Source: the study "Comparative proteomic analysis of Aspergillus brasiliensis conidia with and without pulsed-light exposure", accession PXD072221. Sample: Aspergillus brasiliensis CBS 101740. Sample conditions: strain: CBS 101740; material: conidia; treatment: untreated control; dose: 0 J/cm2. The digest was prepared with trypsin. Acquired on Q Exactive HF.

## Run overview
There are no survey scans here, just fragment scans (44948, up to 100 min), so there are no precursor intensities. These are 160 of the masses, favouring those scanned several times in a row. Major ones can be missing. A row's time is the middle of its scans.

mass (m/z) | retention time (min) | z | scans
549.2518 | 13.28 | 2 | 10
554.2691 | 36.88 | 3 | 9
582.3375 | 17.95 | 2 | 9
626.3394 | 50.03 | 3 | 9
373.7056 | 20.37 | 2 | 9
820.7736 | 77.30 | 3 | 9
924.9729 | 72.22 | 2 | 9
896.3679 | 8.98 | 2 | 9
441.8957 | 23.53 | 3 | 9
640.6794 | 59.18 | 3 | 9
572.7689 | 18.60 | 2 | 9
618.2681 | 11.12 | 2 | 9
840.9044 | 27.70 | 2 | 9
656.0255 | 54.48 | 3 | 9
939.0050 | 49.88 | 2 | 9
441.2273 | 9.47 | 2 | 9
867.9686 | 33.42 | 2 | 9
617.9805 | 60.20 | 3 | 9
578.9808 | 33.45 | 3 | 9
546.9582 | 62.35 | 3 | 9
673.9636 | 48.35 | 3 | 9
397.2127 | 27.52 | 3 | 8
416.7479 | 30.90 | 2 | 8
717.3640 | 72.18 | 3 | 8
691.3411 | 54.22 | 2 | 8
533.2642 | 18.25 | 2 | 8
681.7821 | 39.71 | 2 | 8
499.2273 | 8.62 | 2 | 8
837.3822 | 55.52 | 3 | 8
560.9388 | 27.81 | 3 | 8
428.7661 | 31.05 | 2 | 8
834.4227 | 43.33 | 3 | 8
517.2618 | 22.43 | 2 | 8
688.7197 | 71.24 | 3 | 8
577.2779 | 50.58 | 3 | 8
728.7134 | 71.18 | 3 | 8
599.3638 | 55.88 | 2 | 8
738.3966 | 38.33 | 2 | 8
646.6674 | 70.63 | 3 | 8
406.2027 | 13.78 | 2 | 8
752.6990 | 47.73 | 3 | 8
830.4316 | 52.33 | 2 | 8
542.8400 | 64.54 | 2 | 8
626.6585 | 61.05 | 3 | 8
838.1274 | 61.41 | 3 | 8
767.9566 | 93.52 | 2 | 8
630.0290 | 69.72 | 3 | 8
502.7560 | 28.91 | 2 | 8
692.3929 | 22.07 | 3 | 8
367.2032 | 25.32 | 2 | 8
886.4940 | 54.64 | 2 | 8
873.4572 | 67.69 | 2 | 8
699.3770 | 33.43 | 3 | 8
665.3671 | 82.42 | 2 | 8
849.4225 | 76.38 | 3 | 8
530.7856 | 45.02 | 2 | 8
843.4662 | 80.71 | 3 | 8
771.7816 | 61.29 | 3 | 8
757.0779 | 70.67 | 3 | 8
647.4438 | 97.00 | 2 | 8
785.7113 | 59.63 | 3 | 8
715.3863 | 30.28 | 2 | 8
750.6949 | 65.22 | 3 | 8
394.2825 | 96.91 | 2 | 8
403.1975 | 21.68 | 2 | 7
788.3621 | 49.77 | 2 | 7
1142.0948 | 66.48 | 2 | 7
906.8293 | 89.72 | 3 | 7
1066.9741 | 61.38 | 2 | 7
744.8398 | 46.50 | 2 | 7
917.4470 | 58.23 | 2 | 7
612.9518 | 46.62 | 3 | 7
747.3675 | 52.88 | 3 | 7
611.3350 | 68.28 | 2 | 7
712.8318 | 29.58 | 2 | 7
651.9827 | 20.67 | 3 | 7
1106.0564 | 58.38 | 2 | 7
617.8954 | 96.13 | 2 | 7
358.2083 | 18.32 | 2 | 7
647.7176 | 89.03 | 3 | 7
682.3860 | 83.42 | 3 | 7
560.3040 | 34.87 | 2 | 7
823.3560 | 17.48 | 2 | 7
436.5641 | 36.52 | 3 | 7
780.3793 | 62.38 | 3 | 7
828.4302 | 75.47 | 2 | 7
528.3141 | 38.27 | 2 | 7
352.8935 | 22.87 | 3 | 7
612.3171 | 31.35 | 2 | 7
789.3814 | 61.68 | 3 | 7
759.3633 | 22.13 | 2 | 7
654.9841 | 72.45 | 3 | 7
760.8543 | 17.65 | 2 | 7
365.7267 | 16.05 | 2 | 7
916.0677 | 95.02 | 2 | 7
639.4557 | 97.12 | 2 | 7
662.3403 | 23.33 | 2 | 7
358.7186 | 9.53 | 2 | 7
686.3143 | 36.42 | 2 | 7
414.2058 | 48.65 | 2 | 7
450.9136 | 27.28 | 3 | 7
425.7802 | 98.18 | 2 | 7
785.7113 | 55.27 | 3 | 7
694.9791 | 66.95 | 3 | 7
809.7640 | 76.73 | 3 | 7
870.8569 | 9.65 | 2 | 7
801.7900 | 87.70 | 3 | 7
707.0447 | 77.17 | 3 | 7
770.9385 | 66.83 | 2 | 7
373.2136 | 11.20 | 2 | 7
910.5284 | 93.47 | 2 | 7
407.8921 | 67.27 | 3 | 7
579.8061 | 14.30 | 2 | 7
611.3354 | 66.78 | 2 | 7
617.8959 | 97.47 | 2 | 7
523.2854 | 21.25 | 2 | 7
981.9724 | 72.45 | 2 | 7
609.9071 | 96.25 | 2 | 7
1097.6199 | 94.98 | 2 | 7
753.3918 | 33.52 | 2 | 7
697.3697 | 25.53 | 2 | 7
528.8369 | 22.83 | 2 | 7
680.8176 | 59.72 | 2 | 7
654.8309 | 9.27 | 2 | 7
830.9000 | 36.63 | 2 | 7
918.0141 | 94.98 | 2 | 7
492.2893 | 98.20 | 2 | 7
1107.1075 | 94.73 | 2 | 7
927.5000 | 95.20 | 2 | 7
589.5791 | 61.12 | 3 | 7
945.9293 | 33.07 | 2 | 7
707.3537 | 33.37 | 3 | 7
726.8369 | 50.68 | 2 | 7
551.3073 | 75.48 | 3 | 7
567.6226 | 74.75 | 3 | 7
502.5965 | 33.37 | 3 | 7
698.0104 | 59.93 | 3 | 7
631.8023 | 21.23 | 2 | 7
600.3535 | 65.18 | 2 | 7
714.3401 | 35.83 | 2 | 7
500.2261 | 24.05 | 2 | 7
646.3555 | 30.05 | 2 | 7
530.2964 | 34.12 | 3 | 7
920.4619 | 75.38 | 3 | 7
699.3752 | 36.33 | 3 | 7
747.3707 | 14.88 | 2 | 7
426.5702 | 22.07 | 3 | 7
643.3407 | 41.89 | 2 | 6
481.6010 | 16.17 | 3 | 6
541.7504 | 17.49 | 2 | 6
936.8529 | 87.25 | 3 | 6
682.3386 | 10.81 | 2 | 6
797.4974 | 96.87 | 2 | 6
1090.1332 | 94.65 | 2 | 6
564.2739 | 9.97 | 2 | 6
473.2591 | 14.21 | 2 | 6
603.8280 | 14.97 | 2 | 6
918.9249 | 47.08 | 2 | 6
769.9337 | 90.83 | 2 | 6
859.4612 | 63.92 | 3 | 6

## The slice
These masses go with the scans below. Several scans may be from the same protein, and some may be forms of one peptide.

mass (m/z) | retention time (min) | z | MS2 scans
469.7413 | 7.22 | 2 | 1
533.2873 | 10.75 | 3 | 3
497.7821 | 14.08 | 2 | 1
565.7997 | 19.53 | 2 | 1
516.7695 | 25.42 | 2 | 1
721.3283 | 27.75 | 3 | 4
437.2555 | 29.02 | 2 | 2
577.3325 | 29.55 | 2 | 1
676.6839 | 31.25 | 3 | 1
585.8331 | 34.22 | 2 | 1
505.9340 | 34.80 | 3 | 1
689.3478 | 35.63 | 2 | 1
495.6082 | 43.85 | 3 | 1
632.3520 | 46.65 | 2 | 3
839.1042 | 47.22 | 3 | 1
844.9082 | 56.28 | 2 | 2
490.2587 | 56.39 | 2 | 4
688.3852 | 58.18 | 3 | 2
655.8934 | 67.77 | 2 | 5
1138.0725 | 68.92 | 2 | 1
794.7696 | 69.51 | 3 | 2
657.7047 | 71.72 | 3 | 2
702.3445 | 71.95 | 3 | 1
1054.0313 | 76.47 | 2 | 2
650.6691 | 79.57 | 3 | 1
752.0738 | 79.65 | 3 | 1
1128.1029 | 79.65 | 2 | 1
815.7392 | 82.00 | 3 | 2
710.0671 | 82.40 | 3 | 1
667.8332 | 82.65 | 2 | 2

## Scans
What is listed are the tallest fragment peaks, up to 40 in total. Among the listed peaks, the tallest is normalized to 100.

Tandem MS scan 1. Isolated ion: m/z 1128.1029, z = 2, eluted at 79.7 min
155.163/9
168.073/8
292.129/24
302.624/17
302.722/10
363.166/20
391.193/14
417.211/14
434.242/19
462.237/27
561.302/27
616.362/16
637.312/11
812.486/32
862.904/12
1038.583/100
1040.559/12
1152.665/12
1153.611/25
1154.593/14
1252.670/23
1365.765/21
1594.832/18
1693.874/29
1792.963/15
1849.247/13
Sequence: YGAAVVVNDLVDPEPVVQEIK picked at isotope +1, probability 99%
From: Peroxisomal hydratase-dehydrogenase-epimerase (ASPBRDRAFT_36029, A0A1L9UYQ0)
Assigned peaks:
616.362 → y5
812.486 → y7
1038.583 → y9
1153.611 → y10
1252.670 → y11
1365.765 → y12
1594.832 → y14
1792.963 → y16
292.129 → b3
363.166 → b4
462.237 → b5
561.302 → b6
434.242 → a5

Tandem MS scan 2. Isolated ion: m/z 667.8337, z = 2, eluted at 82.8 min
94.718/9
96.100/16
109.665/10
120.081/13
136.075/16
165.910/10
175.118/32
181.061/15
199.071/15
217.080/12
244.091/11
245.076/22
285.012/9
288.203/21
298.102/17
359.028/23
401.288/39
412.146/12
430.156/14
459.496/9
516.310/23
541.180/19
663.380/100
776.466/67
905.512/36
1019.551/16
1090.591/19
Sequence: EDANEIFDLLR, probability 99%
From: Nucleoside phosphorylase domain-containing protein (ASPBRDRAFT_656341, A0A1L9V2I8)
Assigned peaks:
175.118 → y1
288.203 → y2
401.288 → y3
516.310 → y4
663.380 → y5
776.466 → y6
905.512 → y7
1019.551 → y8
1090.591 → y9
245.076 → b2
430.156 → b4
298.102 → b3-H2O
412.146 → b4-H2O
541.180 → b5-H2O
217.080 → a2
244.091 → int. NE
120.081 → imm. F

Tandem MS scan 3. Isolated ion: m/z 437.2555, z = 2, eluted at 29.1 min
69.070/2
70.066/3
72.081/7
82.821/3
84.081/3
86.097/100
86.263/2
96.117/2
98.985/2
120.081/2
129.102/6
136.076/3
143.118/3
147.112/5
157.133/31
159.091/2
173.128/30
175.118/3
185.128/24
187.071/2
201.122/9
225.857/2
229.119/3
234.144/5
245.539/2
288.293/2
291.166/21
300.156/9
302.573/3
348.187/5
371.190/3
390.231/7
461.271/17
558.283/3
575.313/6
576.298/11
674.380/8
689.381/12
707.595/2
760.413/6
Sequence: IALDAVGSK, probability 99%
From: Nucleoside phosphorylase domain-containing protein (ASPBRDRAFT_656341, A0A1L9V2I8)
Assigned peaks:
147.112 → y1
234.144 → y2
291.166 → y3
390.231 → y4
461.271 → y5
576.298 → y6
689.381 → y7
760.413 → y8
185.128 → b2
129.102 → y1-H2O
558.283 → y6-H2O
157.133 → a2
187.071 → int. DA
201.122 → int. LD-CO
229.119 → int. LD
300.156 → int. ALD
371.190 → int. ALDA
72.081 → imm. V
84.081 → imm. K-NH3
86.097 → imm. L/I

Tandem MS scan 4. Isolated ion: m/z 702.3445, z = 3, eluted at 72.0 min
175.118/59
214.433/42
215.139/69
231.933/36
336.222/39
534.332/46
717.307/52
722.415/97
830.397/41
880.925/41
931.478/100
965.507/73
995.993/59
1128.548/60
Sequence: DAKTGEDLFYNESTVFIR, probability 90%
From: Peroxisomal hydratase-dehydrogenase-epimerase (ASPBRDRAFT_36029, A0A1L9UYQ0)
Assigned peaks:
175.118 → y1
534.332 → y4
722.415 → y6
965.507 → y8
1128.548 → y9
717.307 → b7
830.397 → b8

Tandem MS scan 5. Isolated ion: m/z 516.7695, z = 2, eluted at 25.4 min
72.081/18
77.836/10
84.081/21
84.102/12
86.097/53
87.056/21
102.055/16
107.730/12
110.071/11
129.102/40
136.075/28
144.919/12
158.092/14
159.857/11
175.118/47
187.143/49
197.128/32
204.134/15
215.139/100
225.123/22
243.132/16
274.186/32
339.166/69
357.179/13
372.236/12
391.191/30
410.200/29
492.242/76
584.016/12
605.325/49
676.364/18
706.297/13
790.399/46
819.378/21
Sequence: ELNALTSER, probability 99%
From: Structural maintenance of chromosomes protein (ASPBRDRAFT_51403, A0A1L9UVQ4)
Assigned peaks:
175.118 → y1
391.191 → y3
492.242 → y4
605.325 → y5
676.364 → y6
790.399 → y7
243.132 → b2
357.179 → b3
158.092 → y1-NH3
225.123 → b2-H2O
339.166 → b3-H2O
410.200 → b4-H2O
102.055 → a1
215.139 → a2
86.097 → imm. L/I
87.056 → imm. N

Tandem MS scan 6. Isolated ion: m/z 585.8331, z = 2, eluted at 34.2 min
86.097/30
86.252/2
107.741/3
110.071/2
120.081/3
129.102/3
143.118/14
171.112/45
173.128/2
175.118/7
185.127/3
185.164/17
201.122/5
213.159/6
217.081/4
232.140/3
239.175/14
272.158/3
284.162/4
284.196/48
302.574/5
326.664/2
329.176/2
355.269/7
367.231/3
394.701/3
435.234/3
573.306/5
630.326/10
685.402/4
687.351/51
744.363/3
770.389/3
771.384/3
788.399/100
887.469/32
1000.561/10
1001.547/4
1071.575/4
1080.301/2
Sequence: VALVTGGGNGLGR, probability 99%
From: Peroxisomal hydratase-dehydrogenase-epimerase (ASPBRDRAFT_36029, A0A1L9UYQ0)
Assigned peaks:
175.118 → y1
232.140 → y2
573.306 → y6
630.326 → y7
687.351 → y8
788.399 → y9
394.701 → y9 2+
887.469 → y10
1000.561 → y11
1071.575 → y12
171.112 → b2
284.196 → b3
770.389 → y9-H2O
435.234 → y10-H2O 2+
143.118 → a2
173.128 → int. VT-CO
185.127 → int. AL
185.164 → int. LV-CO
201.122 → int. VT
213.159 → int. LV
86.097 → imm. L/I

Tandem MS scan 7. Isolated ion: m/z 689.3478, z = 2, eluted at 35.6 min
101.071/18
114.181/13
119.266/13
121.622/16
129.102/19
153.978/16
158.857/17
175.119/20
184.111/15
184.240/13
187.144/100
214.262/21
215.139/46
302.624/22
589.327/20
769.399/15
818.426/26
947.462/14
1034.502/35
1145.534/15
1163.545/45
Sequence: TLESESQTLAE(me)R, probability 20%; TLESE(me)SQTLAER, probability 5%; anything else, probability 75%
Same sequence; the site is what is uncertain.
From: Structural maintenance of chromosomes protein (ASPBRDRAFT_51403, A0A1L9UVQ4), if the peptide is right
Assigned peaks, taking the likeliest candidate:
175.119 → y1
818.426 → y7
947.462 → y8
1034.502 → y9
1163.545 → y10
215.139 → b2
1145.534 → y10-H2O
187.144 → a2
101.071 → imm. Q

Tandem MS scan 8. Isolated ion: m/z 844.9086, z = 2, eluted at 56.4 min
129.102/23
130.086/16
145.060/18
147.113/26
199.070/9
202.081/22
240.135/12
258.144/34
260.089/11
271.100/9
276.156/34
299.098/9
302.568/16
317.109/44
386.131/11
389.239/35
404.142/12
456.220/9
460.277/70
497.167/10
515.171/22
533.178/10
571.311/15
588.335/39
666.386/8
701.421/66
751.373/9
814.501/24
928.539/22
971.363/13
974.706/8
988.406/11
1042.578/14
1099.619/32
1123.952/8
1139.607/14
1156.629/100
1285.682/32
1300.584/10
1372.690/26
Sequence: SGGDSEGGNNILQAIEK, probability 99%
From: Peroxisomal hydratase-dehydrogenase-epimerase (ASPBRDRAFT_36029, A0A1L9UYQ0)
Assigned peaks:
147.113 → y1
276.156 → y2
389.239 → y3
460.277 → y4
588.335 → y5
701.421 → y6
814.501 → y7
928.539 → y8
1042.578 → y9
1099.619 → y10
1156.629 → y11
1285.682 → y12
1372.690 → y13
145.060 → b2
202.081 → b3
317.109 → b4
404.142 → b5
533.178 → b6
988.406 → b11
1300.584 → b14
129.102 → y1-H2O
130.086 → y1-NH3
258.144 → y2-H2O
571.311 → y5-NH3
1139.607 → y11-NH3
299.098 → b4-H2O
386.131 → b5-H2O
515.171 → b6-H2O
971.363 → b11-NH3
260.089 → int. GDS

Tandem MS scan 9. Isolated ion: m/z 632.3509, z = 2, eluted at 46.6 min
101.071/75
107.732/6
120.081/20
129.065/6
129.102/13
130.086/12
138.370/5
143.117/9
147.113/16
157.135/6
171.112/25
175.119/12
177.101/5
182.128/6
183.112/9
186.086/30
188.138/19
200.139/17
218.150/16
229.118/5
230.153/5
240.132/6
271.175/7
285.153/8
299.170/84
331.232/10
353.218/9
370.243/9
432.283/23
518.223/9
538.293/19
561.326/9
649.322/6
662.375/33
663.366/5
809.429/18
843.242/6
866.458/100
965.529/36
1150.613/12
Sequence: LGQVGFTETLAK, probability 99%
From: Peroxisomal hydratase-dehydrogenase-epimerase (ASPBRDRAFT_36029, A0A1L9UYQ0)
Assigned peaks:
147.113 → y1
218.150 → y2
331.232 → y3
432.283 → y4
561.326 → y5
662.375 → y6
809.429 → y7
866.458 → y8
965.529 → y9
1150.613 → y11
171.112 → b2
299.170 → b3
129.102 → y1-H2O
130.086 → y1-NH3
200.139 → y2-H2O
538.293 → y10-H2O 2+
143.117 → a2
271.175 → a3
186.086 → int. GQ
285.153 → int. GQV
101.071 → imm. Q
120.081 → imm. F

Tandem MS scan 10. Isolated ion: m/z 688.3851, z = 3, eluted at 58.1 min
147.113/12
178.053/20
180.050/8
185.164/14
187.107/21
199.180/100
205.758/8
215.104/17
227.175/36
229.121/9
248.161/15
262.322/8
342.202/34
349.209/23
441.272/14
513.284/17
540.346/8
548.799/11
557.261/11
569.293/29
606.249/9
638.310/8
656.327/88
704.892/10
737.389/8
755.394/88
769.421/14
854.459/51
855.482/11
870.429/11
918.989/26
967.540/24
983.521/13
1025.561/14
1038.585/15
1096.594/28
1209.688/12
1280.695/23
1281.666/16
Sequence: LIDVVDKGNAALVVSGYTTK, probability 99%
From: Peroxisomal hydratase-dehydrogenase-epimerase (ASPBRDRAFT_36029, A0A1L9UYQ0)
Assigned peaks:
147.113 → y1
248.161 → y2
349.209 → y3
569.293 → y5
656.327 → y6
755.394 → y7
854.459 → y8
967.540 → y9
1038.585 → y10
1280.695 → y13
704.892 → y14 2+
918.989 → y18 2+
227.175 → b2
342.202 → b3
441.272 → b4
540.346 → b5
1025.561 → b10
513.284 → b10 2+
1096.594 → b11
548.799 → b11 2+
1209.688 → b12
638.310 → y6-H2O
737.389 → y7-H2O
199.180 → a2
187.107 → int. VS
215.104 → int. DV

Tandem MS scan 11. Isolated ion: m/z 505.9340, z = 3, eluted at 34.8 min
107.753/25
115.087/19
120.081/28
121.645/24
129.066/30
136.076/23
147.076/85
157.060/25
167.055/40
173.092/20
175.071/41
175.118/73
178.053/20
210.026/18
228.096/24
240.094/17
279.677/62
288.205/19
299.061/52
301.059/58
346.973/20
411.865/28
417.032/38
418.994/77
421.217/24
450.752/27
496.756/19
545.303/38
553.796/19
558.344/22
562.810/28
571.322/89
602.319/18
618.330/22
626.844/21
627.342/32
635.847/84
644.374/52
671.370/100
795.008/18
Sequence: SSAEQLNLDNLRR, probability 99%
From: Structural maintenance of chromosomes protein (ASPBRDRAFT_51403, A0A1L9UVQ4)
Assigned peaks:
175.118 → y1
558.344 → y4
279.677 → y4 2+
450.752 → y7 2+
571.322 → y9 2+
635.847 → y10 2+
671.370 → y11 2+
175.071 → b2
562.810 → y9-NH3 2+
626.844 → y10-H2O 2+
157.060 → b2-H2O
228.096 → b3-H2O
147.076 → a2
627.342 → y10-H2O 2+ isotope

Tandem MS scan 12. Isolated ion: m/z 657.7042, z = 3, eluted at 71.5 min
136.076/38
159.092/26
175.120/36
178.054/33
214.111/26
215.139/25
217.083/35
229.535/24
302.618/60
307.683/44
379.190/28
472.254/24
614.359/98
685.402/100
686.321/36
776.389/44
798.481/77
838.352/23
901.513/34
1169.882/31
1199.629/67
Sequence: EGAKYNIIANVIAPIAASR, probability 90%
From: Peroxisomal hydratase-dehydrogenase-epimerase (ASPBRDRAFT_36029, A0A1L9UYQ0)
Assigned peaks:
175.120 → y1
614.359 → y6
307.683 → y6 2+
685.402 → y7
798.481 → y8
776.389 → b7
136.076 → imm. Y

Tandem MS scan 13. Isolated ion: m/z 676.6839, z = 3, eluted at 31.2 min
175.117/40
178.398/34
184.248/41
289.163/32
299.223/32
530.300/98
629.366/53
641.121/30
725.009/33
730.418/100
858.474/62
Sequence: LKAEAEEAAEQQTVQLNR, probability 90%
From: Structural maintenance of chromosomes protein (ASPBRDRAFT_51403, A0A1L9UVQ4)
Assigned peaks:
175.117 → y1
289.163 → y2
530.300 → y4
629.366 → y5
730.418 → y6
858.474 → y7

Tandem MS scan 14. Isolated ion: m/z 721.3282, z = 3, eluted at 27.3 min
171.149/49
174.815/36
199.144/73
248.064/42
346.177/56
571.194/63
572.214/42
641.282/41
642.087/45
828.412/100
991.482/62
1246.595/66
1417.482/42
Sequence: VVM(ox)PENDDPSAYSESGHIAK, probability 90%
From: Nucleoside phosphorylase domain-containing protein (ASPBRDRAFT_656341, A0A1L9V2I8)
Assigned peaks:
828.412 → y8
991.482 → y9
1246.595 → y12
199.144 → b2
346.177 → b3
171.149 → a2
571.194 → int. PENDD

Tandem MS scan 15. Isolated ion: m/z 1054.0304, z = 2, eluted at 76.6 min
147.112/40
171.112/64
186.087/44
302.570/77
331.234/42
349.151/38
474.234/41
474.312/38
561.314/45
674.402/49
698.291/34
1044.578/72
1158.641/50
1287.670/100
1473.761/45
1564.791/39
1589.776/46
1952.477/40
Sequence: AVANYDSVENGEAIIETAIK, probability 90%
From: Peroxisomal hydratase-dehydrogenase-epimerase (ASPBRDRAFT_36029, A0A1L9UYQ0)
Assigned peaks:
147.112 → y1
331.234 → y3
561.314 → y5
674.402 → y6
1044.578 → y10
1158.641 → y11
1287.670 → y12
1473.761 → y14
171.112 → b2
186.087 → int. AN

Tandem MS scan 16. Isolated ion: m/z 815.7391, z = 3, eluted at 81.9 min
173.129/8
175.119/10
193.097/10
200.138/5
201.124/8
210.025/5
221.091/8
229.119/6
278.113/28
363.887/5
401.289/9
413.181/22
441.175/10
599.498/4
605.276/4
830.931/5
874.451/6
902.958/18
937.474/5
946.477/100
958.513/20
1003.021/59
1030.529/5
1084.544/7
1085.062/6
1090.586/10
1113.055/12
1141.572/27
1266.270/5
Relative to scan 2, the neutral mass is about 1110.54 Da heavier. The peaks in common include scan 2's y1, y3 and y9.
Sequence: YGGYISGSAVREDANEIFDLLR, probability 99%
From: Nucleoside phosphorylase domain-containing protein (ASPBRDRAFT_656341, A0A1L9V2I8)
Assigned peaks:
175.119 → y1
401.289 → y3
1090.586 → y9
830.931 → y14 2+
874.451 → y15 2+
902.958 → y16 2+
946.477 → y17 2+
1003.021 → y18 2+
1084.544 → y19 2+
1113.055 → y20 2+
1141.572 → y21 2+
221.091 → b2
278.113 → b3
441.175 → b4
937.474 → y17-H2O 2+
193.097 → a2
413.181 → a4
173.129 → int. IS-CO
201.124 → int. IS
229.119 → int. DL

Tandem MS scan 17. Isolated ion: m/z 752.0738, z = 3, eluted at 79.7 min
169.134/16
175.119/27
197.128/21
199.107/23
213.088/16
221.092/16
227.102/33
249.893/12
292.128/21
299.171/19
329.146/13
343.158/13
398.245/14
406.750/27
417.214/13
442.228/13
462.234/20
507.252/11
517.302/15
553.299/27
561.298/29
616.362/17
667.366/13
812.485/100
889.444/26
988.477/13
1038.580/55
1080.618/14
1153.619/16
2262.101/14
Sequence: YGAAVVVNDLVDPEPVVQEIK, probability 99%
From: Peroxisomal hydratase-dehydrogenase-epimerase (ASPBRDRAFT_36029, A0A1L9UYQ0)
Assigned peaks:
517.302 → y4
616.362 → y5
812.485 → y7
406.750 → y7 2+
1038.580 → y9
1153.619 → y10
221.092 → b2
292.128 → b3
462.234 → b5
561.298 → b6
889.444 → b9
169.134 → int. PV-CO
197.128 → int. PV
199.107 → int. PE-CO
213.088 → int. DP
227.102 → int. PE
299.171 → int. GAAV
329.146 → int. VND
343.158 → int. NDL
442.228 → int. VNDL
553.299 → int. PVVQE

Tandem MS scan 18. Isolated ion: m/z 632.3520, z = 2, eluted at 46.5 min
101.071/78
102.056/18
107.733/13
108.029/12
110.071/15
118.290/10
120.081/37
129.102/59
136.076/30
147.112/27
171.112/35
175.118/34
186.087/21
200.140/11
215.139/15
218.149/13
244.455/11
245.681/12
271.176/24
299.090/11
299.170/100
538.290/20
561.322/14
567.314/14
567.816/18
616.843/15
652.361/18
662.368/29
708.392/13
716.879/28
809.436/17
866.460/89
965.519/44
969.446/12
Same precursor as scan 9 and at about the same time. Recurring here: scan 9's b3, y1, y2, y5, y6, y7, y8 and y9.
Sequence: LGQVGFTETLAK, probability 99%
From: Peroxisomal hydratase-dehydrogenase-epimerase (ASPBRDRAFT_36029, A0A1L9UYQ0)
Assigned peaks:
147.112 → y1
218.149 → y2
561.322 → y5
662.368 → y6
809.436 → y7
866.460 → y8
965.519 → y9
171.112 → b2
299.170 → b3
129.102 → y1-H2O
200.140 → y2-H2O
538.290 → y10-H2O 2+
271.176 → a3
186.087 → int. GQ
215.139 → int. TL
101.071 → imm. Q
102.056 → imm. E
120.081 → imm. F

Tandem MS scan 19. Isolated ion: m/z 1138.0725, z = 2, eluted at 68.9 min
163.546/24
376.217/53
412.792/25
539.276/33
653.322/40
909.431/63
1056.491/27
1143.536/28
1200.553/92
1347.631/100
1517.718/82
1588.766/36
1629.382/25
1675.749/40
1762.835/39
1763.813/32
Sequence: IINTASSAGLFGSFGQANYSAAK, probability 99%
From: Peroxisomal hydratase-dehydrogenase-epimerase (ASPBRDRAFT_36029, A0A1L9UYQ0)
Assigned peaks:
376.217 → y4
539.276 → y5
653.322 → y6
909.431 → y9
1056.491 → y10
1143.536 → y11
1200.553 → y12
1347.631 → y13
1517.718 → y15
1588.766 → y16
1762.835 → y18

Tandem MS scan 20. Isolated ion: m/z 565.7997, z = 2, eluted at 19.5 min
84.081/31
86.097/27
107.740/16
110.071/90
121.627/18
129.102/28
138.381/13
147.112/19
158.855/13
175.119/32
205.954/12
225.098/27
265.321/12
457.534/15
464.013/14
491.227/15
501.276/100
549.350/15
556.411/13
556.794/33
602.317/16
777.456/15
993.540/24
Sequence: HSELDFVKR, probability 98%
From: Structural maintenance of chromosomes protein (ASPBRDRAFT_51403, A0A1L9UVQ4)
Assigned peaks:
175.119 → y1
549.350 → y4
777.456 → y6
993.540 → y8
225.098 → b2
556.794 → prec-H2O 2+
84.081 → imm. K-NH3
86.097 → imm. L/I
110.071 → imm. H

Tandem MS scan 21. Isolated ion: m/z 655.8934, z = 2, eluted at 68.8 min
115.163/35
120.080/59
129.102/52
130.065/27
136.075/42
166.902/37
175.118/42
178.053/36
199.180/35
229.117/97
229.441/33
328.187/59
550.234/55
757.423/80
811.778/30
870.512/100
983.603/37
Sequence: IDVLLNNAGILR, probability 90%
From: Peroxisomal hydratase-dehydrogenase-epimerase (ASPBRDRAFT_36029, A0A1L9UYQ0)
Assigned peaks:
175.118 → y1
757.423 → y7
870.512 → y8
983.603 → y9
229.117 → b2
328.187 → b3

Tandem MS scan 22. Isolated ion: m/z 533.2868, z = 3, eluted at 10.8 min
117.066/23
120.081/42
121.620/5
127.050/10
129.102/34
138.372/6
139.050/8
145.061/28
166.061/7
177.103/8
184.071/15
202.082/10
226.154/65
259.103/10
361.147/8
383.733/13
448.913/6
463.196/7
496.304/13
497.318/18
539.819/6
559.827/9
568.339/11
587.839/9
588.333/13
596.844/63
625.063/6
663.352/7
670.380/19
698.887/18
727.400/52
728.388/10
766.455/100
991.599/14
Sequence: GSGGFGGSPKPTAPRPK, probability 99%
From: Peroxisomal hydratase-dehydrogenase-epimerase (ASPBRDRAFT_36029, A0A1L9UYQ0)
Assigned peaks:
497.318 → y4
766.455 → y7
383.733 → y7 2+
991.599 → y9
496.304 → y9 2+
539.819 → y10 2+
568.339 → y11 2+
596.844 → y12 2+
670.380 → y13 2+
698.887 → y14 2+
727.400 → y15 2+
145.061 → b2
202.082 → b3
259.103 → b4
463.196 → b6
129.102 → y1-H2O
226.154 → y2-H2O
559.827 → y11-NH3 2+
587.839 → y12-H2O 2+
588.333 → y12-NH3 2+
127.050 → b2-H2O
184.071 → b3-H2O
117.066 → a2
120.081 → imm. F

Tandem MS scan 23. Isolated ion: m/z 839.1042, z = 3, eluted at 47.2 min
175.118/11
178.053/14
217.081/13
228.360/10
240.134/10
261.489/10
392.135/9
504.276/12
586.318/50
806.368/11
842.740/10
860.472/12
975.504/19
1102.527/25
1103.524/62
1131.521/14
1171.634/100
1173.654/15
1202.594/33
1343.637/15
Sequence: EKEIEESTNALVPVDEKVDITR picked at isotope +1, probability 90%
From: Structural maintenance of chromosomes protein (ASPBRDRAFT_51403, A0A1L9UVQ4)
Assigned peaks:
175.118 → y1
504.276 → y4
860.472 → y7
975.504 → y8
1171.634 → y10
586.318 → y10 2+
1131.521 → b10
240.134 → b2-H2O
1103.524 → a10
217.081 → int. ES

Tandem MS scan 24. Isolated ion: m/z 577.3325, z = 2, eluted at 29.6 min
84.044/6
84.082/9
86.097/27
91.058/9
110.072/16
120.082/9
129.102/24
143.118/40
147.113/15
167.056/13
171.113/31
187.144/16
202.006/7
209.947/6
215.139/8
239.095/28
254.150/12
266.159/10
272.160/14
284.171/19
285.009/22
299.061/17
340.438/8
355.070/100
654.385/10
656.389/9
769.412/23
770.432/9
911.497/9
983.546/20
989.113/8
Sequence: AVTLDGTVIHK, probability 99%
From: Structural maintenance of chromosomes protein (ASPBRDRAFT_51403, A0A1L9UVQ4)
Assigned peaks:
147.113 → y1
284.171 → y2
654.385 → y6
769.412 → y7
983.546 → y9
171.113 → b2
272.160 → b3
129.102 → y1-H2O
266.159 → y2-H2O
254.150 → b3-H2O
143.118 → a2
187.144 → int. TL-CO
215.139 → int. TL
84.082 → imm. K-NH3
86.097 → imm. L/I
110.072 → imm. H

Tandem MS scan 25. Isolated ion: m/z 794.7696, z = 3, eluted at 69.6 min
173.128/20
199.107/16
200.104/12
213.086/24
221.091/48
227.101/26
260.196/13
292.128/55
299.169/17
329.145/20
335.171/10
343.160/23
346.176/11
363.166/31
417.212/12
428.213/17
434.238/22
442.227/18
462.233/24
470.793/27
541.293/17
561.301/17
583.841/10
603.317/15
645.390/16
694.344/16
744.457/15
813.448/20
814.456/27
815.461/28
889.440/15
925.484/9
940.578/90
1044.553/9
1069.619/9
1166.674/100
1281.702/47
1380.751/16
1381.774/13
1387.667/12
Against scan 17, the neutral mass is about 128.09 Da heavier. Shared peaks include scan 17's b2, b3, b5, b6 and b9. Moved by the same mass, divided by the ion's charge: that scan's y4 to 645.390 (y5 here), y5 to 744.457 (y6 here), y7 to 940.578 (y8 here), y7 2+ to 470.793 (y8 2+ here), y9 to 1166.674 (y10 here).
Sequence: YGAAVVVNDLVDPEPVVQEIKK, probability 98%
From: Peroxisomal hydratase-dehydrogenase-epimerase (ASPBRDRAFT_36029, A0A1L9UYQ0)
Assigned peaks:
645.390 → y5
744.457 → y6
940.578 → y8
470.793 → y8 2+
1069.619 → y9
1166.674 → y10
583.841 → y10 2+
1281.702 → y11
221.091 → b2
292.128 → b3
363.166 → b4
462.233 → b5
561.301 → b6
889.440 → b9
335.171 → a4
434.238 → a5
199.107 → int. PE-CO
200.104 → int. GAA
213.086 → int. DP
227.101 → int. PE
299.169 → int. GAAV
329.145 → int. VND
343.160 → int. NDL
428.213 → int. VVND
442.227 → int. VNDL

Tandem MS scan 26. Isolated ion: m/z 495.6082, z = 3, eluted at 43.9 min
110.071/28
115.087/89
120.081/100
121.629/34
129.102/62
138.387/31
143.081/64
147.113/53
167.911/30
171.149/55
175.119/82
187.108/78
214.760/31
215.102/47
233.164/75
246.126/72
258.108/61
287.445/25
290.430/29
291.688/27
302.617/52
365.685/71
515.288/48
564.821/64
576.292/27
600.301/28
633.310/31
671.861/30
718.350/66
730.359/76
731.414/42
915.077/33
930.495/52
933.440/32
Sequence: AADVVVEEIRAAGGK, probability 90%
From: Peroxisomal hydratase-dehydrogenase-epimerase (ASPBRDRAFT_36029, A0A1L9UYQ0)
Assigned peaks:
147.113 → y1
930.495 → y9
515.288 → y10 2+
564.821 → y11 2+
143.081 → b2
258.108 → b3
129.102 → y1-H2O
187.108 → y2-NH3
115.087 → a2

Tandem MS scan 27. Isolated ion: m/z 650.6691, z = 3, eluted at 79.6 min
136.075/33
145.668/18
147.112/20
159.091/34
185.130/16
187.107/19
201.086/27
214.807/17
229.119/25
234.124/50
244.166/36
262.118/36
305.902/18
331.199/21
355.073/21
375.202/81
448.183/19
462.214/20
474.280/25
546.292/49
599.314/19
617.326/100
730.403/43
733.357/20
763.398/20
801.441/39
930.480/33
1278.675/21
Sequence: NFLVFQGDVEAIASQSPK, probability 99%
From: Structural maintenance of chromosomes protein (ASPBRDRAFT_51403, A0A1L9UVQ4)
Assigned peaks:
147.112 → y1
244.166 → y2
331.199 → y3
546.292 → y5
617.326 → y6
730.403 → y7
801.441 → y8
930.480 → y9
262.118 → b2
375.202 → b3
474.280 → b4
599.314 → y6-H2O
234.124 → a2
185.130 → int. AI
201.086 → int. EA
229.119 → int. VE
448.183 → int. FQGD

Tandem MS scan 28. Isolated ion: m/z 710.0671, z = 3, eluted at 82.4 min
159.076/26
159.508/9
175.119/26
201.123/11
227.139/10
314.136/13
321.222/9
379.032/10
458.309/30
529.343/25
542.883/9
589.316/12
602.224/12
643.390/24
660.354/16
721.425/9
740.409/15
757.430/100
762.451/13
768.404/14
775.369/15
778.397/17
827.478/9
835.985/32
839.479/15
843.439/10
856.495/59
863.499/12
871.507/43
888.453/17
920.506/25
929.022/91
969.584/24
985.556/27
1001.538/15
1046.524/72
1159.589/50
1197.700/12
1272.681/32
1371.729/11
Sequence: SAIDAFGRIDILVNNAGILR, probability 99%
From: Peroxisomal hydratase-dehydrogenase-epimerase (ASPBRDRAFT_36029, A0A1L9UYQ0)
Assigned peaks:
175.119 → y1
458.309 → y4
529.343 → y5
643.390 → y6
757.430 → y7
856.495 → y8
969.584 → y9
1197.700 → y11
762.451 → y14 2+
835.985 → y15 2+
871.507 → y16 2+
929.022 → y17 2+
985.556 → y18 2+
159.076 → b2
1046.524 → b10
1159.589 → b11
1272.681 → b12
740.409 → y7-NH3
839.479 → y8-NH3
827.478 → y15-NH3 2+
920.506 → y17-NH3 2+

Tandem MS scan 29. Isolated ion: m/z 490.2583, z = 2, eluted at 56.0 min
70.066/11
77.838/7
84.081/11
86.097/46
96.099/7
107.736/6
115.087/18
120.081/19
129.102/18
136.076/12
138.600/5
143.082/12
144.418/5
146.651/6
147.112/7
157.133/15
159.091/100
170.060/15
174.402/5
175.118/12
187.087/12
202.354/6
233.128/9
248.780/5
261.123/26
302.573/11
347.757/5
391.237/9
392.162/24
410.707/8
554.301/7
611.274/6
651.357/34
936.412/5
Sequence: AAWPYMLK, probability 98%
From: Peroxisomal hydratase-dehydrogenase-epimerase (ASPBRDRAFT_36029, A0A1L9UYQ0)
Assigned peaks:
147.112 → y1
391.237 → y3
554.301 → y4
651.357 → y5
143.082 → b2
129.102 → y1-H2O
410.707 → y6-NH3 2+
115.087 → a2
233.128 → int. PY-CO
261.123 → int. PY
392.162 → int. PYM
70.066 → imm. P
84.081 → imm. K-NH3
86.097 → imm. L/I
136.076 → imm. Y
159.091 → imm. W

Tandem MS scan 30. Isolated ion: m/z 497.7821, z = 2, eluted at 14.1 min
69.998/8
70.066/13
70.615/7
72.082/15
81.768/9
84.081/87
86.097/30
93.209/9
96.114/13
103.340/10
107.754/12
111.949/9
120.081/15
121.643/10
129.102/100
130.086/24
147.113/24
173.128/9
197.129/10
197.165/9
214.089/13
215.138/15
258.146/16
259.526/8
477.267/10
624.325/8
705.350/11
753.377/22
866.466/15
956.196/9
Sequence: KLEFTTQK, probability 99%
From: Structural maintenance of chromosomes protein (ASPBRDRAFT_51403, A0A1L9UVQ4)
Assigned peaks:
147.113 → y1
477.267 → y4
753.377 → y6
866.466 → y7
129.102 → y1-H2O
130.086 → y1-NH3
258.146 → y2-NH3
84.081 → imm. K-NH3
86.097 → imm. L/I
120.081 → imm. F

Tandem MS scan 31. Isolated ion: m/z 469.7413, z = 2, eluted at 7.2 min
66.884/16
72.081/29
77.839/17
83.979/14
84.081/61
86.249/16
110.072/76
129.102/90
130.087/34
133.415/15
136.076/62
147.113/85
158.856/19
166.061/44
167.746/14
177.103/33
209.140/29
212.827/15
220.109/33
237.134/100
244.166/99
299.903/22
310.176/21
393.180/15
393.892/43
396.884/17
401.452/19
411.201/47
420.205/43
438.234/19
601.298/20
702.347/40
Sequence: VHTYGAYK, probability 99%
From: Peroxisomal hydratase-dehydrogenase-epimerase (ASPBRDRAFT_36029, A0A1L9UYQ0)
Assigned peaks:
147.113 → y1
310.176 → y2
438.234 → y4
601.298 → y5
702.347 → y6
420.205 → y7 2+
237.134 → b2
129.102 → y1-H2O
130.087 → y1-NH3
411.201 → y7-H2O 2+
209.140 → a2
393.180 → int. TYGA
72.081 → imm. V
84.081 → imm. K-NH3
110.072 → imm. H
136.076 → imm. Y

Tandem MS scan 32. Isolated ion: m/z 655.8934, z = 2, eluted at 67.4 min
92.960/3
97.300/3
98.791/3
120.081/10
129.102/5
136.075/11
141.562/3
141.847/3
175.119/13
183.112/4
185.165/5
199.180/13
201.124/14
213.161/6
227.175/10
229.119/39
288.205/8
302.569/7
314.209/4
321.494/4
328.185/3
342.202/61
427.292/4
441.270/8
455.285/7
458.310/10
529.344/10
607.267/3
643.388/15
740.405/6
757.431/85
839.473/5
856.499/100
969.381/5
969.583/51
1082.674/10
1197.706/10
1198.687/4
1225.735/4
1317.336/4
Relative to scan 28, the neutral mass is about 817.41 Da lighter. The peaks in common include that scan's y1, y4, y5, y6, y7, y8, y9 and y11. Shifted by that mass: that scan's b10 to 229.119 (b2 here), b12 to 455.285 (b4 here).
Sequence: IDILVNNAGILR, probability 99%
From: Peroxisomal hydratase-dehydrogenase-epimerase (ASPBRDRAFT_36029, A0A1L9UYQ0)
Assigned peaks:
175.119 → y1
288.205 → y2
458.310 → y4
529.344 → y5
643.388 → y6
757.431 → y7
856.499 → y8
969.583 → y9
1082.674 → y10
1197.706 → y11
229.119 → b2
342.202 → b3
455.285 → b4
740.405 → y7-NH3
839.473 → y8-NH3
201.124 → a2
314.209 → a3
427.292 → a4
185.165 → int. LV-CO
199.180 → int. IL-CO
213.161 → int. LV
227.175 → int. IL
441.270 → int. DILV

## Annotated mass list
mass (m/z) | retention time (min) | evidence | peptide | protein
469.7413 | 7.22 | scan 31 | VHTYGAYK | Peroxisomal hydratase-dehydrogenase-epimerase (A0A1L9UYQ0)
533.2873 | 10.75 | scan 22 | GSGGFGGSPKPTAPRPK | Peroxisomal hydratase-dehydrogenase-epimerase (A0A1L9UYQ0)
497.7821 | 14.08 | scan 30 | KLEFTTQK | Structural maintenance of chromosomes protein (A0A1L9UVQ4)
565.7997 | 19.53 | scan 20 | HSELDFVKR | Structural maintenance of chromosomes protein (A0A1L9UVQ4)
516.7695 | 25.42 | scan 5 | ELNALTSER | Structural maintenance of chromosomes protein (A0A1L9UVQ4)
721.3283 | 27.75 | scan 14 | VVM(ox)PENDDPSAYSESGHIAK | Nucleoside phosphorylase domain-containing protein (A0A1L9V2I8)
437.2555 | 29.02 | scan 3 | IALDAVGSK | Nucleoside phosphorylase domain-containing protein (A0A1L9V2I8)
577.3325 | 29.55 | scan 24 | AVTLDGTVIHK | Structural maintenance of chromosomes protein (A0A1L9UVQ4)
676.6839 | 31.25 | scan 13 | LKAEAEEAAEQQTVQLNR | Structural maintenance of chromosomes protein (A0A1L9UVQ4)
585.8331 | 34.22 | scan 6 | VALVTGGGNGLGR | Peroxisomal hydratase-dehydrogenase-epimerase (A0A1L9UYQ0)
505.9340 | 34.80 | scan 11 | SSAEQLNLDNLRR | Structural maintenance of chromosomes protein (A0A1L9UVQ4)
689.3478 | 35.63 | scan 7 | TLESESQTLAE(me)R (only a guess) | Structural maintenance of chromosomes protein (A0A1L9UVQ4), if the peptide is right
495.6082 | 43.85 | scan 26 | AADVVVEEIRAAGGK | Peroxisomal hydratase-dehydrogenase-epimerase (A0A1L9UYQ0)
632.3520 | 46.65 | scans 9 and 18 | LGQVGFTETLAK | Peroxisomal hydratase-dehydrogenase-epimerase (A0A1L9UYQ0)
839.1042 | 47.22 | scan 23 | EKEIEESTNALVPVDEKVDITR picked at isotope +1 | Structural maintenance of chromosomes protein (A0A1L9UVQ4)
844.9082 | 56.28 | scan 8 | SGGDSEGGNNILQAIEK | Peroxisomal hydratase-dehydrogenase-epimerase (A0A1L9UYQ0)
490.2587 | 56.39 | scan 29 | AAWPYMLK | Peroxisomal hydratase-dehydrogenase-epimerase (A0A1L9UYQ0)
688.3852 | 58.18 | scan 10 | LIDVVDKGNAALVVSGYTTK | Peroxisomal hydratase-dehydrogenase-epimerase (A0A1L9UYQ0)
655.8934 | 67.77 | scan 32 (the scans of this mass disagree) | IDILVNNAGILR | Peroxisomal hydratase-dehydrogenase-epimerase (A0A1L9UYQ0)
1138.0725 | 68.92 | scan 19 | IINTASSAGLFGSFGQANYSAAK | Peroxisomal hydratase-dehydrogenase-epimerase (A0A1L9UYQ0)
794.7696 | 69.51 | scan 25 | YGAAVVVNDLVDPEPVVQEIKK | Peroxisomal hydratase-dehydrogenase-epimerase (A0A1L9UYQ0)
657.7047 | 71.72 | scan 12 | EGAKYNIIANVIAPIAASR | Peroxisomal hydratase-dehydrogenase-epimerase (A0A1L9UYQ0)
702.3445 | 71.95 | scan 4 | DAKTGEDLFYNESTVFIR | Peroxisomal hydratase-dehydrogenase-epimerase (A0A1L9UYQ0)
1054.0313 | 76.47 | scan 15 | AVANYDSVENGEAIIETAIK | Peroxisomal hydratase-dehydrogenase-epimerase (A0A1L9UYQ0)
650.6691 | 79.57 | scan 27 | NFLVFQGDVEAIASQSPK | Structural maintenance of chromosomes protein (A0A1L9UVQ4)
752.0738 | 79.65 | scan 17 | YGAAVVVNDLVDPEPVVQEIK | Peroxisomal hydratase-dehydrogenase-epimerase (A0A1L9UYQ0)
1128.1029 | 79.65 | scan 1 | YGAAVVVNDLVDPEPVVQEIK picked at isotope +1 | Peroxisomal hydratase-dehydrogenase-epimerase (A0A1L9UYQ0)
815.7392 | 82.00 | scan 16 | YGGYISGSAVREDANEIFDLLR | Nucleoside phosphorylase domain-containing protein (A0A1L9V2I8)
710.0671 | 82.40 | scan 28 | SAIDAFGRIDILVNNAGILR | Peroxisomal hydratase-dehydrogenase-epimerase (A0A1L9UYQ0)
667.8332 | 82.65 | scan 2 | EDANEIFDLLR | Nucleoside phosphorylase domain-containing protein (A0A1L9V2I8)

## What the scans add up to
- Scans 1, 4, 6, 8, 9, 10, 12, 15, 17, 18, 19, 21, 22, 25, 26, 28, 29, 31 and 32: 17 peptides of Peroxisomal hydratase-dehydrogenase-epimerase (ASPBRDRAFT_36029, A0A1L9UYQ0). These scans cover residues 53-87, 92-103, 121-128, 145-198, 315-327, 336-357, 378-397, 426-433, 599-615 and 715-769 of its 901 residues.
- Scans 2, 3, 14 and 16: 4 peptides of Nucleoside phosphorylase domain-containing protein (ASPBRDRAFT_656341, A0A1L9V2I8). These scans cover residues 174-195, 241-249 and 272-291 of its 379 residues.
- Scans 5, 11, 13, 20, 23, 24, 27 and 30: 8 peptides of Structural maintenance of chromosomes protein (ASPBRDRAFT_51403, A0A1L9UVQ4). These scans cover residues 170-187, 209-226, 326-347, 422-434, 491-499, 673-683, 764-772 and 840-847 of its 1263 residues. Scan 7 may belong here too.